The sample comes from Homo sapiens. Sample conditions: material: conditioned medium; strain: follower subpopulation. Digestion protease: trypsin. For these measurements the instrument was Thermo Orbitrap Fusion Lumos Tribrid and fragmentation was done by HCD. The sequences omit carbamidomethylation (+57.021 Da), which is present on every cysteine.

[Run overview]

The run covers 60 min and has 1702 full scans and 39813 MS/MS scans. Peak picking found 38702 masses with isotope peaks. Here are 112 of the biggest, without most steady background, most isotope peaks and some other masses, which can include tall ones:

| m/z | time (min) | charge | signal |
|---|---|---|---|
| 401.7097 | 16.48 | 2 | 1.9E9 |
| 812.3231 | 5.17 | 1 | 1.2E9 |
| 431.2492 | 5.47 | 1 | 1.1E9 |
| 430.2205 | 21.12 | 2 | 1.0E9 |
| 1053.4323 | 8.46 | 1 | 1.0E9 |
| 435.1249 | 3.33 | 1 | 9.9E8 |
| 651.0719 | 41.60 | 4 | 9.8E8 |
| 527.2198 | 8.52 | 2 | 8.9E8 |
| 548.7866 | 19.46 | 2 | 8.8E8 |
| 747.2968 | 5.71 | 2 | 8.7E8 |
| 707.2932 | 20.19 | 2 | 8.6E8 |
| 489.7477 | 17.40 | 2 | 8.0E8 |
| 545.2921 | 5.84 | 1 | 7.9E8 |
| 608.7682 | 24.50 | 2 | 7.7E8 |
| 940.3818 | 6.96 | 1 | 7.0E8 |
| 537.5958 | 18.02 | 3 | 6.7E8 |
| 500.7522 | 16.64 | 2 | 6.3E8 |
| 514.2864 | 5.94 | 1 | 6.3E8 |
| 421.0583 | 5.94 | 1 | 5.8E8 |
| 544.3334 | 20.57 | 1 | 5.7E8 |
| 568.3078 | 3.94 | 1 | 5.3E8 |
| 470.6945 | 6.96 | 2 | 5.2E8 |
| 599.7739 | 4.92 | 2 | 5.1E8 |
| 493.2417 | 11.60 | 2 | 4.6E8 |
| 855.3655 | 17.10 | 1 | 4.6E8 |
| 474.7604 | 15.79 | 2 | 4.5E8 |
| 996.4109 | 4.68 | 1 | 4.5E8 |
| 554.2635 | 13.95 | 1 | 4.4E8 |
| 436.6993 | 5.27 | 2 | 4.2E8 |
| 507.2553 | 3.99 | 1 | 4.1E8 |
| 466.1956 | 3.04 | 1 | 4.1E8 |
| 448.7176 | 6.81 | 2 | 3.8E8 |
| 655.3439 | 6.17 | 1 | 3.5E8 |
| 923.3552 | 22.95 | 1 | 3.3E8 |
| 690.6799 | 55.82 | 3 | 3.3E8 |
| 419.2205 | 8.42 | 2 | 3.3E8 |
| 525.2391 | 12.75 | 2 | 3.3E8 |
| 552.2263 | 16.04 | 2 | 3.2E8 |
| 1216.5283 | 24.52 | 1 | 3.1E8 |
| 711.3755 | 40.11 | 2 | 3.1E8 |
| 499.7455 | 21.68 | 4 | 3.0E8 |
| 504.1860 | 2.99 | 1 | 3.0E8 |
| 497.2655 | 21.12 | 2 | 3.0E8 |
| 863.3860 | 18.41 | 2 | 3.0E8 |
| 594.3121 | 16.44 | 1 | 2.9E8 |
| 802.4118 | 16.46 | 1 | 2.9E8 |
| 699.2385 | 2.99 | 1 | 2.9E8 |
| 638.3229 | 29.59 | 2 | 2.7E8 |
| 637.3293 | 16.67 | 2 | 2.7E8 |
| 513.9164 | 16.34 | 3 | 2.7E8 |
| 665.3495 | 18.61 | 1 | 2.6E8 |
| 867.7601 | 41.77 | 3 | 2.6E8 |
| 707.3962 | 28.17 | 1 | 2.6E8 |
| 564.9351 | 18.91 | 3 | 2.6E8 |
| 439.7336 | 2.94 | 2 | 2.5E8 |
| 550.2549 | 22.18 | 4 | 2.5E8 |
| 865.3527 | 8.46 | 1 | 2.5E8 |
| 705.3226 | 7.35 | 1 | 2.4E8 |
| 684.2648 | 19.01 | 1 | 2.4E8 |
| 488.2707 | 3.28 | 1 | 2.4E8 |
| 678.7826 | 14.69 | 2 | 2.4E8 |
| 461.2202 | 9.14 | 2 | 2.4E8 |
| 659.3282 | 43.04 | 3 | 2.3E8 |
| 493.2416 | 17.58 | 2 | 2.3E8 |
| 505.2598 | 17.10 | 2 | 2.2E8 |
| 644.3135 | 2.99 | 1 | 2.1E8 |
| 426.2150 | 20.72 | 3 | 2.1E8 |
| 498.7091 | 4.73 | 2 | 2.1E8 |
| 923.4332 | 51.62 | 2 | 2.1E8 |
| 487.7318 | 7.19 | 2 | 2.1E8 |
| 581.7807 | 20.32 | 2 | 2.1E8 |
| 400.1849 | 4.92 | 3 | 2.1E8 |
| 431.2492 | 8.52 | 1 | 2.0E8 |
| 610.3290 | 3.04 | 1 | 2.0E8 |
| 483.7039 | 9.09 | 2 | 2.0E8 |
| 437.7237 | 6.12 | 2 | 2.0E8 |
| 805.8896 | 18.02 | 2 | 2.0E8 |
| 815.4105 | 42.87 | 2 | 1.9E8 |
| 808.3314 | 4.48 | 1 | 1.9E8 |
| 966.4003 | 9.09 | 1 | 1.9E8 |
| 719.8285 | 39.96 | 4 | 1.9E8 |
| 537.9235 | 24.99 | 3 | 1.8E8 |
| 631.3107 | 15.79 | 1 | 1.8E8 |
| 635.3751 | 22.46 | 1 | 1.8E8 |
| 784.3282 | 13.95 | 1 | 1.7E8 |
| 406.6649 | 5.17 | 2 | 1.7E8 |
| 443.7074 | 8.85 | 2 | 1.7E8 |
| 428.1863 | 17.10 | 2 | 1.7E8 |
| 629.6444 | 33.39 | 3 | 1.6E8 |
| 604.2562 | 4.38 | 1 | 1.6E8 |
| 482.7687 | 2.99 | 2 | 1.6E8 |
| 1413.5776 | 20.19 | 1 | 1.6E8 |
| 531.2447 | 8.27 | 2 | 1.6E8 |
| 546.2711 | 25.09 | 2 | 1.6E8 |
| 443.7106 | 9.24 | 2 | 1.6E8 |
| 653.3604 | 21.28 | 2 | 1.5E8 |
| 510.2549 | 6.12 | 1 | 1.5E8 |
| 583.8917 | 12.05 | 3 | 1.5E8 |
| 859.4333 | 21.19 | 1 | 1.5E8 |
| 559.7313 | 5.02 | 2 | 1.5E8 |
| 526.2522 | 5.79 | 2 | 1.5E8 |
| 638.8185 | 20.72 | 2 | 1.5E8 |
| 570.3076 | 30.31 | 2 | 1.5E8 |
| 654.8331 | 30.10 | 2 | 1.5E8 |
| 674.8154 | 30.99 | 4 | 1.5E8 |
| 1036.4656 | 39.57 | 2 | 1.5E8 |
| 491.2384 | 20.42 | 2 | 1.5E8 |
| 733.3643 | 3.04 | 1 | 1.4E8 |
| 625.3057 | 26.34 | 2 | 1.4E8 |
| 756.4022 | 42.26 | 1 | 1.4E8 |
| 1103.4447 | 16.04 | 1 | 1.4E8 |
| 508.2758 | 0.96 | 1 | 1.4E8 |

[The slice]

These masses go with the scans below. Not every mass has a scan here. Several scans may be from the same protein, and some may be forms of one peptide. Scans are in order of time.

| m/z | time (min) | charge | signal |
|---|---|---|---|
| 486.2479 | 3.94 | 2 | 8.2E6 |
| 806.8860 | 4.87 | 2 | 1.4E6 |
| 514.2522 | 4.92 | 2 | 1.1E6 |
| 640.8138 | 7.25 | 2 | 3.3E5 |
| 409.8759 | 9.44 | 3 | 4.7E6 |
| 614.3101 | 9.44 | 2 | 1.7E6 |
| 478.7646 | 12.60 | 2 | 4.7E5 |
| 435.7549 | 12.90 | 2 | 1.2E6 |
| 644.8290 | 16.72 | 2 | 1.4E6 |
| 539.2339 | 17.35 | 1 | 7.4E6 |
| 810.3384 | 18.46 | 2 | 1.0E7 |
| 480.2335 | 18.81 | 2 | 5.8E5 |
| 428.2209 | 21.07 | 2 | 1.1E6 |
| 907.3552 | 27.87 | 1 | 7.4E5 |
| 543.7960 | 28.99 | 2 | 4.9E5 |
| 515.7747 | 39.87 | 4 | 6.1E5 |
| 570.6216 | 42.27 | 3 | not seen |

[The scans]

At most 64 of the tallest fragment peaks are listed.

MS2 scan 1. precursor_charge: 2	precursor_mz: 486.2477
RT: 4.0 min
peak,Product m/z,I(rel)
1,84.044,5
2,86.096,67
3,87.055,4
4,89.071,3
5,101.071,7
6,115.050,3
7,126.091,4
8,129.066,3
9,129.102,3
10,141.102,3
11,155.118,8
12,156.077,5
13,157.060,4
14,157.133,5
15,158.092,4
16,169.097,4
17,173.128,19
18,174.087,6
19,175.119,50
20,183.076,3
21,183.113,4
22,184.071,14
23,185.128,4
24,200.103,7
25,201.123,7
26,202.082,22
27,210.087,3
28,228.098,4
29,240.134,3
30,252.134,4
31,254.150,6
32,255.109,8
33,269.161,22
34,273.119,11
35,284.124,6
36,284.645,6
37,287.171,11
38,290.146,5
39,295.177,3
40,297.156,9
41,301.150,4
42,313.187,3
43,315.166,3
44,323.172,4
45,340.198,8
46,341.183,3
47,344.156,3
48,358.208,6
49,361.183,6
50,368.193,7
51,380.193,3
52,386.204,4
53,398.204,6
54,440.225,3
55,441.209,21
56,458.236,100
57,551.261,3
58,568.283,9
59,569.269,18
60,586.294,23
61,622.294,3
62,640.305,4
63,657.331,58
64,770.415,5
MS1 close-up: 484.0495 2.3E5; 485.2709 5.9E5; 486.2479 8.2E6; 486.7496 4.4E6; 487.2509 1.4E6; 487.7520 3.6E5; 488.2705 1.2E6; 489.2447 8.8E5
Assigned peaks: y1 +R at 175.119 | y2 +D at 290.146 | y3 +A at 361.183 | y4 +P at 458.236 | y5 +Q at 586.294 | y6 +A at 657.331 | y7 +L at 770.415 | b2 +GG at 115.050 | b3 +S at 202.082 | b4 +L at 315.166 | b5 +A at 386.204 | y1-NH3 at 158.092 | y2-NH3 at 273.119 | y3-NH3 at 344.156 | y4-H2O at 440.225 | y4-NH3 at 441.209 | y5-H2O at 568.283 | y5-NH3 at 569.269 | y5-H2O++ at 284.645 | y6-NH3 at 640.305 | b3-H2O at 184.071 | b4-H2O at 297.156 | b5-H2O at 368.193 | a2 at 87.055 | a3 at 174.087 | a4 at 287.171 | a5 at 358.208 | int. PA-CO at 141.102 | int. LA-CO at 157.133 | int. PA at 169.097 | int. SL-CO at 173.128 | int. SL-H2O at 183.113 | int. LA at 185.128 | int. AQ at 200.103 | int. SL at 201.123 | int. PAD at 284.124 | int. LAQ at 313.187 | imm Q-NH3 at 84.044 | imm L/I at 86.096 | imm Q at 101.071
Candidate: GGSLAQPADR (99%)

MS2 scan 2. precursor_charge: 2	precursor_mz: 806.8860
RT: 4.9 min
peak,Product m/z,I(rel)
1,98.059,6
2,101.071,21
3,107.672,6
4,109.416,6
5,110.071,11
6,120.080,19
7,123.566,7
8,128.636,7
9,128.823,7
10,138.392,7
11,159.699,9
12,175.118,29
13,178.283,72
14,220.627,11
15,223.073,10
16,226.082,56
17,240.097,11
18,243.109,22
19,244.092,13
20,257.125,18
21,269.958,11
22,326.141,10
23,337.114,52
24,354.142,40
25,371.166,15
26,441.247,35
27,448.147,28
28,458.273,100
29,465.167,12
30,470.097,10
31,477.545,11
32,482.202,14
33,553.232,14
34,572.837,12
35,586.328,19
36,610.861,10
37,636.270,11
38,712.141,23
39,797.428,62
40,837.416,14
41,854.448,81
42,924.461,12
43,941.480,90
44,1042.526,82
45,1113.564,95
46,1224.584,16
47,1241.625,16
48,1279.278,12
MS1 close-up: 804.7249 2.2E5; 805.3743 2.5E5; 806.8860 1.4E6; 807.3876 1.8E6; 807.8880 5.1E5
Assigned peaks: y1 +R at 175.118 | y4 +PSV at 458.273 | y5 +Q at 586.328 | y7 +PN at 797.428 | y8 +G at 854.448 | y9 +S at 941.480 | y10 +T at 1042.526 | y11 +A at 1113.564 | y12 +Q at 1241.625 | b2 +EN at 244.092 | y4-NH3 at 441.247 | y8-NH3 at 837.416 | y9-NH3 at 924.461 | y12-NH3 at 1224.584 | b2-H2O at 226.082 | b3-H2O at 354.142 | b4-H2O at 482.202 | b5-H2O at 553.232 | int. NQ at 243.109 | int. QQ at 257.125 | int. NQQ at 371.166 | imm Q at 101.071
Candidate: ENQQATSGPNQPSVR (99%)

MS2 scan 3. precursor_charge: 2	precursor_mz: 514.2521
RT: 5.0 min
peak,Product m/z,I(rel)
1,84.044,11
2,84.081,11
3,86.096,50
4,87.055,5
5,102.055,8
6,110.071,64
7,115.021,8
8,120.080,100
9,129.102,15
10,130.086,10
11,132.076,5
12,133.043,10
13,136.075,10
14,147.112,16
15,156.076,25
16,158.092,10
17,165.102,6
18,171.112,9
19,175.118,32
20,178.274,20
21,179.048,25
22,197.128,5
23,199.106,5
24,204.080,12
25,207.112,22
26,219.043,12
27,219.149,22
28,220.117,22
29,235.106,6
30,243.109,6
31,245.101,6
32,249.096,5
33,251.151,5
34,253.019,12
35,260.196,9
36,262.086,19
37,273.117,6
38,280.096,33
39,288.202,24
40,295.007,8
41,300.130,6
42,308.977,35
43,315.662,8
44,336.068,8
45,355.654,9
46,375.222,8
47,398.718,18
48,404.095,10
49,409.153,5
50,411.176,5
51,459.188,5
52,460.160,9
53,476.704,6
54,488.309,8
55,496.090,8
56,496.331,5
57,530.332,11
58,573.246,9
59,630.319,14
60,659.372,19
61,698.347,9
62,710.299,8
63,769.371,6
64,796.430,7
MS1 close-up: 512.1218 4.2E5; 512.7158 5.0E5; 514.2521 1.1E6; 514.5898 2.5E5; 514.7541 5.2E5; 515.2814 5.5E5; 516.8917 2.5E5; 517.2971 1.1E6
Assigned peaks: y1 +R at 175.118 | y2 +L at 288.202 | y4 +EL at 530.332 | y5 +E at 659.372 | y6 +H at 796.430 | y6++ at 398.718 | y1-NH3 at 158.092 | a1 at 133.043 | a2 at 204.080 | imm E-H2O at 84.044 | imm L/I at 86.096 | imm E at 102.055 | imm H at 110.071
Candidate: CAHEELLR (98%)

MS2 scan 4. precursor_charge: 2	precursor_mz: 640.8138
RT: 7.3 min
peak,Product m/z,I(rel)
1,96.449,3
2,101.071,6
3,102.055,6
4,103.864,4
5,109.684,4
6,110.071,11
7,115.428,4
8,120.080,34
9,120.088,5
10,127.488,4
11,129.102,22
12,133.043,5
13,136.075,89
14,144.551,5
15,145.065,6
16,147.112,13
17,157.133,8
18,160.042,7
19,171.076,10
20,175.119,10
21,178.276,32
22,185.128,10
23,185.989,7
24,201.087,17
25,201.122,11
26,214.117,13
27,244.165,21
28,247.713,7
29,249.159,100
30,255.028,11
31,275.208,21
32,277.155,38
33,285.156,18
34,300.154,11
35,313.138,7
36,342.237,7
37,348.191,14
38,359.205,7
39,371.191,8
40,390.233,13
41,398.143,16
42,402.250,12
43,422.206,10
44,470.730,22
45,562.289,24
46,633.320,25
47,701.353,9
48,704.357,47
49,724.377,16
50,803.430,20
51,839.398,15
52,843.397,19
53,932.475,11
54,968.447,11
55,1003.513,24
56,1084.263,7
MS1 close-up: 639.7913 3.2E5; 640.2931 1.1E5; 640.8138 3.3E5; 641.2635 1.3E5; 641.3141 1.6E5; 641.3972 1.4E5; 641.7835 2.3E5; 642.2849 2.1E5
Assigned peaks: y1 +R at 175.119 | y3 +SP at 359.205 | y8 at 724.377 | y9 +D at 839.398 | y10 +E at 968.447 | b2 +LA at 185.128 | a2 at 157.133 | imm E at 102.055
Candidate: LAGAEDGGPGPSPR (90%)

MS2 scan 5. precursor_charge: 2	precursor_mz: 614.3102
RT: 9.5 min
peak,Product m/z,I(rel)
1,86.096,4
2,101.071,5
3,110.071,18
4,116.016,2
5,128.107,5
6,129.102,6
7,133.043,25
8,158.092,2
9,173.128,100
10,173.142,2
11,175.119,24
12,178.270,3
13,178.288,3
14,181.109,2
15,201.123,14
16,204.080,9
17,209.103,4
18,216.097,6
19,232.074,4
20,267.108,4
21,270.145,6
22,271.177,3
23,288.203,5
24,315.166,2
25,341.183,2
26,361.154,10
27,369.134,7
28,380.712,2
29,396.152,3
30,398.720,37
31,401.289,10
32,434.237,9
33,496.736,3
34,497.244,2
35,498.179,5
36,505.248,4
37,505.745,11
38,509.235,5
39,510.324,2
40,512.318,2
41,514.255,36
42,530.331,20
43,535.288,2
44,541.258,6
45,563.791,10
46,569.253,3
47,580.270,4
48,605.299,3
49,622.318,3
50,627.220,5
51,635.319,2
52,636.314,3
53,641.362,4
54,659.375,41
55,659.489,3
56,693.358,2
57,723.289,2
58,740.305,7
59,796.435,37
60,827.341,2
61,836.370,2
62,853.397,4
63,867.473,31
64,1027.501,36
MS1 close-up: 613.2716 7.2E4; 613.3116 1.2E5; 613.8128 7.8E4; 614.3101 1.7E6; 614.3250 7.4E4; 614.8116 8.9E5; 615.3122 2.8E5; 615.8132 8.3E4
Relative to scan 3, the neutral mass is about 200.12 Da heavier. Recurring here: that scan's y1, y2, y4, y5, y6 and y6++.
Assigned peaks: y1 +R at 175.119 | y2 +L at 288.203 | y3 +L at 401.289 | y4 +E at 530.331 | y5 +E at 659.375 | y6 +H at 796.435 | y6++ at 398.720 | y7 +A at 867.473 | y7++ at 434.237 | y8 +C at 1027.501 | y8++ at 514.255 | y9++ +V at 563.791 | b2 +TV at 201.123 | b3 +C at 361.154 | b5 +AH at 569.253 | b7 +EE at 827.341 | y1-NH3 at 158.092 | y2-NH3 at 271.177 | y4-H2O at 512.318 | y5-H2O at 641.362 | y8-H2O++ at 505.248 | y8-NH3++ at 505.745 | a2 at 173.128 | a5 at 541.258 | int. AH-CO at 181.109 | int. CA-CO at 204.080 | int. AH at 209.103 | int. CA at 232.074 | int. HE at 267.108 | int. CAH at 369.134 | int. HEE at 396.152 | int. CAHE at 498.179 | int. HEEL at 509.235 | imm L/I at 86.096 | imm H at 110.071 | imm C(cam) at 133.043
Candidate: TVCAHEELLR (99%)

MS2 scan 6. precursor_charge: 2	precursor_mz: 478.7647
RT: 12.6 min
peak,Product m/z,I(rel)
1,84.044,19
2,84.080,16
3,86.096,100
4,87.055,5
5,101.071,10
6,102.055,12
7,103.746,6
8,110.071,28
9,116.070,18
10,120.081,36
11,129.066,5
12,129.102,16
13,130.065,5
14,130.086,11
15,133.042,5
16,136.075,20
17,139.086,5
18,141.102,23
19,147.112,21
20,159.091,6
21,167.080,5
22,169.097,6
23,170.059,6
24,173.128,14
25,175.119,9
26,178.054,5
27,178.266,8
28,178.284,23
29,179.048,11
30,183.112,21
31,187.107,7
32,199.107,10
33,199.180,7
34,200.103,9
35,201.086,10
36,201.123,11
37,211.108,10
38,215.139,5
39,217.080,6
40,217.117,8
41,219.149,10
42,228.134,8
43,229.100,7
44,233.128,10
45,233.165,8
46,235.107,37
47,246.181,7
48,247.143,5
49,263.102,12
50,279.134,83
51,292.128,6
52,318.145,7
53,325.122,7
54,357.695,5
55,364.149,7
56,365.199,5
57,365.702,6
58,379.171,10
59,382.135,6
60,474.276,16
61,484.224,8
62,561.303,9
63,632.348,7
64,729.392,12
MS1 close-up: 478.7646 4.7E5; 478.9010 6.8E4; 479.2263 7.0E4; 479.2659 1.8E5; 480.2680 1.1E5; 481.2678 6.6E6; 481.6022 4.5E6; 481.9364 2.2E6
Assigned peaks: y1 +K at 147.112 | y2 +V at 246.181 | y4 +PM at 474.276 | y5 +S at 561.303 | y6 +A at 632.348 | y7 +P at 729.392 | y7++ at 365.199 | b2 +LN at 228.134 | y1-H2O at 129.102 | y1-NH3 at 130.086 | b2-NH3 at 211.108 | int. PASPM at 484.224 | imm K-NH3 at 84.080 | imm L/I at 86.096 | imm N at 87.055
Candidate: LNPASPMVK (99%)

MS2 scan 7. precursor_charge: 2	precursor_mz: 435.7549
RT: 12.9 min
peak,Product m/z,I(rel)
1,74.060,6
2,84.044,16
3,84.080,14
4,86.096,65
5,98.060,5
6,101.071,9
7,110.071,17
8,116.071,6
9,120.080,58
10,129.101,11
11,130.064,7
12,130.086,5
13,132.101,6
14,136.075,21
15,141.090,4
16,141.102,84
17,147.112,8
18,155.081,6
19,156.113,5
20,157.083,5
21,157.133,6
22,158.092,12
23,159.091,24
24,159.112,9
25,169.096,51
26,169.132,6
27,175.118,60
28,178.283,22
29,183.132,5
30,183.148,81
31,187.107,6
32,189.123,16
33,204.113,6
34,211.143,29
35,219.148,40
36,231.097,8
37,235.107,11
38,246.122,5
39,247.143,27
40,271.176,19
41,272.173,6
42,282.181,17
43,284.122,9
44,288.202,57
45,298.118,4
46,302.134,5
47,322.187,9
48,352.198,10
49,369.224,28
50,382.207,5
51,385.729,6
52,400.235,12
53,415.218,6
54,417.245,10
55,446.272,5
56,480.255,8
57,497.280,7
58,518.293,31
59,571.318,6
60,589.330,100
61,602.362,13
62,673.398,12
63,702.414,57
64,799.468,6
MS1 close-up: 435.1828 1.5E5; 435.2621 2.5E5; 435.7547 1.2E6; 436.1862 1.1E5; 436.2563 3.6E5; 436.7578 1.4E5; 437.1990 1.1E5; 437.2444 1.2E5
Assigned peaks: y1 +R at 175.118 | y2 +L at 288.202 | y3 +E at 417.245 | y4 +T at 518.293 | y5 +A at 589.330 | y6 +L at 702.414 | y7 +P at 799.468 | y7++ at 400.235 | b2 +AP at 169.096 | b3 +L at 282.181 | y1-NH3 at 158.092 | y2-NH3 at 271.176 | y5-H2O at 571.318 | a2 at 141.102 | int. PL-CO at 183.148 | int. PL at 211.143 | int. TE at 231.097 | int. ATE-H2O at 284.122 | int. ATE at 302.134 | int. LATE at 415.218 | imm T at 74.060 | imm E-H2O at 84.044 | imm L/I at 86.096
Candidate: APLATELR (99%)

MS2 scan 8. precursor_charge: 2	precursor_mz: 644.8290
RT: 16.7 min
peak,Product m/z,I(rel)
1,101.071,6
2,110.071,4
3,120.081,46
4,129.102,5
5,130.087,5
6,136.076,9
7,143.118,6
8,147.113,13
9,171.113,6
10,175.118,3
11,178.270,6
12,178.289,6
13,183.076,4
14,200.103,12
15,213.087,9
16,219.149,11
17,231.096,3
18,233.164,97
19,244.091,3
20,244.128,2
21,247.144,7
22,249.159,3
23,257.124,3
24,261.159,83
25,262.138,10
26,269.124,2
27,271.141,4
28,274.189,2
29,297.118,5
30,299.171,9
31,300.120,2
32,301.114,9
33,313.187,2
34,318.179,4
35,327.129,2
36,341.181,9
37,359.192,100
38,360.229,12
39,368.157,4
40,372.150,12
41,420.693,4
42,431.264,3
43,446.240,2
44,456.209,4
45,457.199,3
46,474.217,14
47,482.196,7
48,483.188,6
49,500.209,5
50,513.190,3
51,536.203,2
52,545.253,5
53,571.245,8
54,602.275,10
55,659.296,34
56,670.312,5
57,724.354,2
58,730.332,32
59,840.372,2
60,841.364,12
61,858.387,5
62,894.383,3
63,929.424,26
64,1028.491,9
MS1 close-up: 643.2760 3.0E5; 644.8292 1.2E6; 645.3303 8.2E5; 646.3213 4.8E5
Assigned peaks: y1 +K at 147.113 | y2 +D at 262.138 | y3 +P at 359.192 | y4 +D at 474.217 | y5 +A at 545.253 | y6 +G at 602.275 | y7 +G at 659.296 | y8 +A at 730.332 | y9 +Q at 858.387 | y10 +A at 929.424 | y11 +V at 1028.491 | b2 +LF at 261.159 | b3 +V at 360.229 | b4 +A at 431.264 | y1-H2O at 129.102 | y1-NH3 at 130.087 | y2-H2O at 244.128 | y3-H2O at 341.181 | y4-H2O at 456.209 | y4-NH3 at 457.199 | y9-H2O at 840.372 | y9-NH3 at 841.364 | y9-H2O++ at 420.693 | a2 at 233.164 | int. VA-CO at 143.118 | int. VA at 171.113 | int. AQ at 200.103 | int. DP at 213.087 | int. FV-CO at 219.149 | int. GAD at 244.091 | int. FV at 247.144 | int. QAG at 257.124 | int. AQA at 271.141 | int. VAQ at 299.171 | int. GGAD at 301.114 | int. FVA at 318.179 | int. FVAQ at 446.240 | imm Q at 101.071 | imm F at 120.081
Candidate: LFVAQAGGADPDK (99%)

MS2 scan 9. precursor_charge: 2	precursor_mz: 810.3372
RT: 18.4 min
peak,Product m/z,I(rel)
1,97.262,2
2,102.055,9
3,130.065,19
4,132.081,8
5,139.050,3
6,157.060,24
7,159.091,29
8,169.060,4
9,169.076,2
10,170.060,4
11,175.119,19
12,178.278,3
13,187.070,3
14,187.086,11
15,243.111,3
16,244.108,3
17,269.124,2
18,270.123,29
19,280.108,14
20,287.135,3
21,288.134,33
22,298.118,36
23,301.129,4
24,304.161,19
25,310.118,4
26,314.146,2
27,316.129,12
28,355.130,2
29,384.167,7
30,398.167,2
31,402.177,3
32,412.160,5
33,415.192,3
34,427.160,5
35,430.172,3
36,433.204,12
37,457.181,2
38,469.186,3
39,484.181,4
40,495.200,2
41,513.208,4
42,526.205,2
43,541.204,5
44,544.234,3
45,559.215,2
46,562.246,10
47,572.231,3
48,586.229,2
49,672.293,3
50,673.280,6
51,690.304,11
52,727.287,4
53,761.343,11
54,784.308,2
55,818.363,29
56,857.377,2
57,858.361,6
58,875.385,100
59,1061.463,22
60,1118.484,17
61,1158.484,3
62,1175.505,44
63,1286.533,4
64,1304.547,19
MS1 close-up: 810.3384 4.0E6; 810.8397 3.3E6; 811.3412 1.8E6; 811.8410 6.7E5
Assigned peaks: y1 +R at 175.119 | y2 +E at 304.161 | y3 +E at 433.204 | y4 +E at 562.246 | y5 +Q at 690.304 | y6 +A at 761.343 | y7 +G at 818.363 | y8 +G at 875.385 | y9 +W at 1061.463 | y10 +G at 1118.484 | y11 +G at 1175.505 | y12 +E at 1304.547 | b2 +EW at 316.129 | b5 +EGG at 559.215 | y2-NH3 at 287.135 | y3-H2O at 415.192 | y4-H2O at 544.234 | y5-H2O at 672.293 | y5-NH3 at 673.280 | y8-H2O at 857.377 | y8-NH3 at 858.361 | y11-NH3 at 1158.484 | y12-H2O at 1286.533 | b2-H2O at 298.118 | b3-H2O at 427.160 | b4-H2O at 484.181 | b5-H2O at 541.204 | b6-H2O at 727.287 | b7-H2O at 784.308 | a1 at 102.055 | a2 at 288.134 | int. EG-H2O at 169.060 | int. EG at 187.070 | int. GW at 244.108 | int. GGW at 301.129 | int. GGAQ at 314.146 | int. WEGG at 430.172 | imm W at 159.091
Candidate: EWEGGWGGAQEEER (99%)

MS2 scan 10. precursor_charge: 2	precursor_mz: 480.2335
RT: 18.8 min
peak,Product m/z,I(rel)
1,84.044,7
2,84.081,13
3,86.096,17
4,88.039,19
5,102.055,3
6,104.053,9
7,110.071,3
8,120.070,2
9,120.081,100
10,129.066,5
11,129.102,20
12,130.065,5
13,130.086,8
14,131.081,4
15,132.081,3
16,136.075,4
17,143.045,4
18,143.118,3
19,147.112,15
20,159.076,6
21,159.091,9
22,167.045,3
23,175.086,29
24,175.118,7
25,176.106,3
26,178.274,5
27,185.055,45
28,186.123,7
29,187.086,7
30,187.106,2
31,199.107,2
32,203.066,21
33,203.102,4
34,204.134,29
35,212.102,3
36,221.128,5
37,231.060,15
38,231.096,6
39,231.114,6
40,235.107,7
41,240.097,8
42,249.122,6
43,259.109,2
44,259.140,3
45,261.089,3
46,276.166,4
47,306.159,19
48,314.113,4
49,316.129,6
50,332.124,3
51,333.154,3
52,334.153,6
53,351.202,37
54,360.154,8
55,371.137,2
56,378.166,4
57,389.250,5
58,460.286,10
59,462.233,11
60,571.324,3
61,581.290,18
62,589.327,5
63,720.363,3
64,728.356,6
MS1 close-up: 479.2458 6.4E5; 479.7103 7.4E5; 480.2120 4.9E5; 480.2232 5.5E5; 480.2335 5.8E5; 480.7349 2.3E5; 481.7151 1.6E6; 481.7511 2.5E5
Assigned peaks: y1 +R at 175.118 | y2 +T at 276.166 | y3 +L at 389.250 | y4 +A at 460.286 | y5 +E at 589.327 | y6 +M at 720.363 | b2 +[Gln->pyro-Glu]-QQ at 240.097 | b3 +M at 371.137 | y2-NH3 at 259.140 | a1 at 84.044 | a2 at 212.102 | imm L/I at 86.096 | imm E at 102.055 | imm M at 104.053
Candidate: [Gln->pyro-Glu]-QQMEALTR (90%)

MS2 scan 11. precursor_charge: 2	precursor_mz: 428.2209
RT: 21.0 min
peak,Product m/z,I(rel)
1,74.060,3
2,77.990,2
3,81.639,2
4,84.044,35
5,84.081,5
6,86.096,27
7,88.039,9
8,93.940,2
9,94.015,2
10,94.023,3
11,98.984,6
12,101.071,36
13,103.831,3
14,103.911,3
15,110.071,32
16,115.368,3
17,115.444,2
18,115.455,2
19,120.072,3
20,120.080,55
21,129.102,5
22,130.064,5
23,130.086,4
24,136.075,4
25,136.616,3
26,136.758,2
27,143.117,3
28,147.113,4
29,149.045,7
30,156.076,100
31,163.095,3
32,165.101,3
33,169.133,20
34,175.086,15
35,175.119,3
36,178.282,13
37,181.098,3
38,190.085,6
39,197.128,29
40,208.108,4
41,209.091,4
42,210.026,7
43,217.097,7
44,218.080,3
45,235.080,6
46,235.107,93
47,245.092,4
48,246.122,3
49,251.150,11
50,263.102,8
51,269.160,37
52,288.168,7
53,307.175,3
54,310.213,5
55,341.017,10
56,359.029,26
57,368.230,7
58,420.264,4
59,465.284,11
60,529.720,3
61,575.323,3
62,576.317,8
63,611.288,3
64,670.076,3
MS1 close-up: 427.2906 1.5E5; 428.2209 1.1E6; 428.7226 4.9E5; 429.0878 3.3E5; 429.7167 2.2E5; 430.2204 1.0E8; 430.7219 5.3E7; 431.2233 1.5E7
Assigned peaks: y1 +H at 156.076 | y2 +L at 269.160 | y3 +V at 368.230 | y4 +P at 465.284 | b2 +DF at 263.102 | y2-H2O at 251.150 | y5-NH3 at 576.317 | b2-H2O at 245.092 | a1 at 88.039 | a2 at 235.107 | int. PV-CO at 169.133 | int. PV at 197.128 | int. PVL at 310.213 | imm Q-NH3 at 84.044 | imm L/I at 86.096 | imm Q at 101.071 | imm H at 110.071 | imm F at 120.080
Candidate: DFQPVLH (95%)

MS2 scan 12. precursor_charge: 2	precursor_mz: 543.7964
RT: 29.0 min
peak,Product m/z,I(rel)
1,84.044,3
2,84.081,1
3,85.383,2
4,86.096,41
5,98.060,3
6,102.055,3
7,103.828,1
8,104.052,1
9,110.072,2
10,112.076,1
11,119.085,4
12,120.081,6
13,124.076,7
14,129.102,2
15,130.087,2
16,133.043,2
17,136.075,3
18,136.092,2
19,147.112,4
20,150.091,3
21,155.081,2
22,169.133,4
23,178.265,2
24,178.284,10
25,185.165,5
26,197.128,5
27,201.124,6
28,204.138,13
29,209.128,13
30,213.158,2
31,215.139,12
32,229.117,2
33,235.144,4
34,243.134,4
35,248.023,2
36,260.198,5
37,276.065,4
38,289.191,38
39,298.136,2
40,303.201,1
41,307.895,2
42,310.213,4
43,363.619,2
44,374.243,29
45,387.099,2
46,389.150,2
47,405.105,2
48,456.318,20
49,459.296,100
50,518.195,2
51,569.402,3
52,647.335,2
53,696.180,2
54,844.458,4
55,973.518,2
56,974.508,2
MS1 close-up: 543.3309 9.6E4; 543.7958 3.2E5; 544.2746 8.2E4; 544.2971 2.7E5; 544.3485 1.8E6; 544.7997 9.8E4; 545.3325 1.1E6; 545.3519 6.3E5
Assigned peaks: y1 +K at 147.112 | y2 +L at 260.198 | y4 +PV at 456.318 | y5 +I at 569.402 | y7 +DC at 844.458 | b2 +IE at 243.134 | b4 +DC at 518.195 | y1-H2O at 129.102 | y1-NH3 at 130.087 | a2 at 215.139 | int. IPV at 310.213 | int. EDC-H2O at 387.099 | int. DCI at 389.150 | int. EDC at 405.105 | imm E-H2O at 84.044 | imm K-NH3 at 84.081 | imm L/I at 86.096 | imm E at 102.055 | imm C(cam) at 133.043
Candidate: IEDCIPVLK (85%)

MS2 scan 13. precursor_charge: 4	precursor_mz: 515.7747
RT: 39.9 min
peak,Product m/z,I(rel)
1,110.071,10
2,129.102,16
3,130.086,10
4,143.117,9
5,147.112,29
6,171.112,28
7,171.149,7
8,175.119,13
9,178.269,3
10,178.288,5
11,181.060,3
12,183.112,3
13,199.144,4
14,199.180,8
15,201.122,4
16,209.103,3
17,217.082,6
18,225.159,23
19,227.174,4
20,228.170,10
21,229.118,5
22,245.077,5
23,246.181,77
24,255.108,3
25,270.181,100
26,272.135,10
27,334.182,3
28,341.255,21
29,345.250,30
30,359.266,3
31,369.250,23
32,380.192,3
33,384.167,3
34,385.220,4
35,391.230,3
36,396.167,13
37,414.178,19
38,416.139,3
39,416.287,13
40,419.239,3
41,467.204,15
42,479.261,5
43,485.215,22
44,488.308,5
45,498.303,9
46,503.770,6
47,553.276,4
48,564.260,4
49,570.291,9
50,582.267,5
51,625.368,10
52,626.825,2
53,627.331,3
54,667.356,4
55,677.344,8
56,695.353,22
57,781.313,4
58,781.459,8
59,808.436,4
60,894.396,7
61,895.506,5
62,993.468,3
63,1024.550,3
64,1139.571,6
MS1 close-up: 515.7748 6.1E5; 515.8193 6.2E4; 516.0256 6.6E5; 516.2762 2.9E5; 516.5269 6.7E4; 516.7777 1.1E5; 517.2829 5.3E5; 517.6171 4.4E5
Assigned peaks: y1 +K at 147.112 | y2 +V at 246.181 | y3 +L at 359.266 | y4 +E at 488.308 | y5 +H at 625.368 | y7 +GV at 781.459 | y7++ at 391.230 | y8 +N at 895.506 | y9 +E at 1024.550 | y10 +D at 1139.571 | y10++ at 570.291 | y11++ +I at 626.825 | b3 +EFH at 414.178 | b4 +A at 485.215 | b5 +P at 582.267 | b6 +L at 695.353 | b7 +I at 808.436 | y1-H2O at 129.102 | y1-NH3 at 130.086 | y2-H2O at 228.170 | y3-H2O at 341.255 | y9-H2O++ at 503.770 | b3-H2O at 396.167 | b4-H2O at 467.204 | b5-H2O at 564.260 | b6-H2O at 677.344 | a6 at 667.356 | int. LI-CO at 199.180 | int. ID-CO at 201.122 | int. HA at 209.103 | int. DE-CO at 217.082 | int. LI at 227.174 | int. ID at 229.118 | int. DE at 245.077 | int. HEL at 380.192 | int. DENG at 416.139 | int. HAPL at 419.239 | int. VHEL at 479.261 | imm H at 110.071 | y11++ 13C at 627.331
Candidate: EFHAPLIIDENGVHELVK (99%)

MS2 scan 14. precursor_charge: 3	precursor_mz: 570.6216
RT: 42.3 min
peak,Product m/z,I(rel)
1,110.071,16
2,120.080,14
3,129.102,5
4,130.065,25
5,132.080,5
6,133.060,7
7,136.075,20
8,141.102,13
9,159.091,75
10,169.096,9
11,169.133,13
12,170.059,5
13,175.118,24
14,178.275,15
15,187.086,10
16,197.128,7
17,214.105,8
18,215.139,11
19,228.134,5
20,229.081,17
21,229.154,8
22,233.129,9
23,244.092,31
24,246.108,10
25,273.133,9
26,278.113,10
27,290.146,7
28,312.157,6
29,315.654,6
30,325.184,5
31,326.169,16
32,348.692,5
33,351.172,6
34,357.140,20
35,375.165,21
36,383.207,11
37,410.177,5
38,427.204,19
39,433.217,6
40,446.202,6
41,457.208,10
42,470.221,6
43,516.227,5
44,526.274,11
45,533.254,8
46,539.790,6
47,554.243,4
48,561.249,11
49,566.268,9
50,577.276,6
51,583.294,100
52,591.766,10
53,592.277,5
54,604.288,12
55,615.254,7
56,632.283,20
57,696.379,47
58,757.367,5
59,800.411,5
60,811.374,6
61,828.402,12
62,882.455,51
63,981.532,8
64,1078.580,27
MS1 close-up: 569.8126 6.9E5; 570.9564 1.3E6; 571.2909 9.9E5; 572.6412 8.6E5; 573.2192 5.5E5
Assigned peaks: y1 +R at 175.118 | y2 +D at 290.146 | y3 +H at 427.204 | y3++ at 214.105 | y4 +V at 526.274 | y5 +G at 583.294 | y6 +L at 696.379 | y6++ at 348.692 | y7 +W at 882.455 | y8 +V at 981.532 | y9 +P at 1078.580 | y9++ at 539.790 | b2 +AP at 169.096 | b4 +YN at 446.202 | b5 +W at 632.283 | b7 +PV at 828.402 | y3-NH3 at 410.177 | y5-NH3 at 566.268 | y7-NH3++ at 433.217 | b5-NH3 at 615.254 | b7-NH3 at 811.374 | a2 at 141.102 | a5 at 604.288 | a7 at 800.411 | int. PV-CO at 169.133 | int. PV at 197.128 | int. YN at 278.113 | int. PYN at 375.165 | int. WPV at 383.207 | int. PYNWPV at 757.367 | imm H at 110.071 | imm Y at 136.075 | imm W at 159.091
Candidate: APYNWPVWLGVHDR (99%)

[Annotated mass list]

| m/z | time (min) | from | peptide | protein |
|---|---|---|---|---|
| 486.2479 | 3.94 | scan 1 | GGSLAQPADR | CLEC11A |
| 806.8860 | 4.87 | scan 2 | ENQQATSGPNQPSVR | YBX3 |
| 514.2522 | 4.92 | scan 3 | CAHEELLR | MFAP2 |
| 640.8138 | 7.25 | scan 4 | LAGAEDGGPGPSPR | MEGF8 |
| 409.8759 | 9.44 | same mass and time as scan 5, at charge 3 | TVCAHEELLR | MFAP2 |
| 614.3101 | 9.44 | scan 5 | TVCAHEELLR | MFAP2 |
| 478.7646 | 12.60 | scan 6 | LNPASPMVK | CXCL2 |
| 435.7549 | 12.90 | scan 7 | APLATELR | CXCL2 |
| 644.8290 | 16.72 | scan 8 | LFVAQAGGADPDK | COL18A1 |
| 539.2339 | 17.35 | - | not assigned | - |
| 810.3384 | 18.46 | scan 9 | EWEGGWGGAQEEER | CLEC11A |
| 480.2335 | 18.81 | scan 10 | [Gln->pyro-Glu]-QQMEALTR | CLEC11A |
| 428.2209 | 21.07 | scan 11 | DFQPVLH | COL18A1 |
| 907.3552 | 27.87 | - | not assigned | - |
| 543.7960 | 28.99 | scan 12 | IEDCIPVLK | SMS |
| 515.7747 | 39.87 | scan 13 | EFHAPLIIDENGVHELVK | UAP1 |
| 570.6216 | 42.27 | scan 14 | APYNWPVWLGVHDR | CLEC11A |

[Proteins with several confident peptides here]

- Scans 1, 9, 10 and 14: 4 peptides of C-type lectin domain family 11 member A (CLEC11A, Q9Y240). These scans cover residues 28-41, 208-225 and 232-245 of its 323 residues.
- Scans 3 and 5: 2 peptides of Microfibrillar-associated protein 2 (MFAP2, P55001). These scans cover residues 140-149 of its 183 residues.
- Scans 6 and 7: 2 peptides of C-X-C motif chemokine 2 (CXCL2, P19875). These scans cover residues 35-42 and 86-94 of its 107 residues.
- Scans 8 and 11: 2 peptides of Collagen alpha-1(XVIII) chain (COL18A1, P39060). These scans cover residues 618-630 and 1576-1582 of its 1754 residues.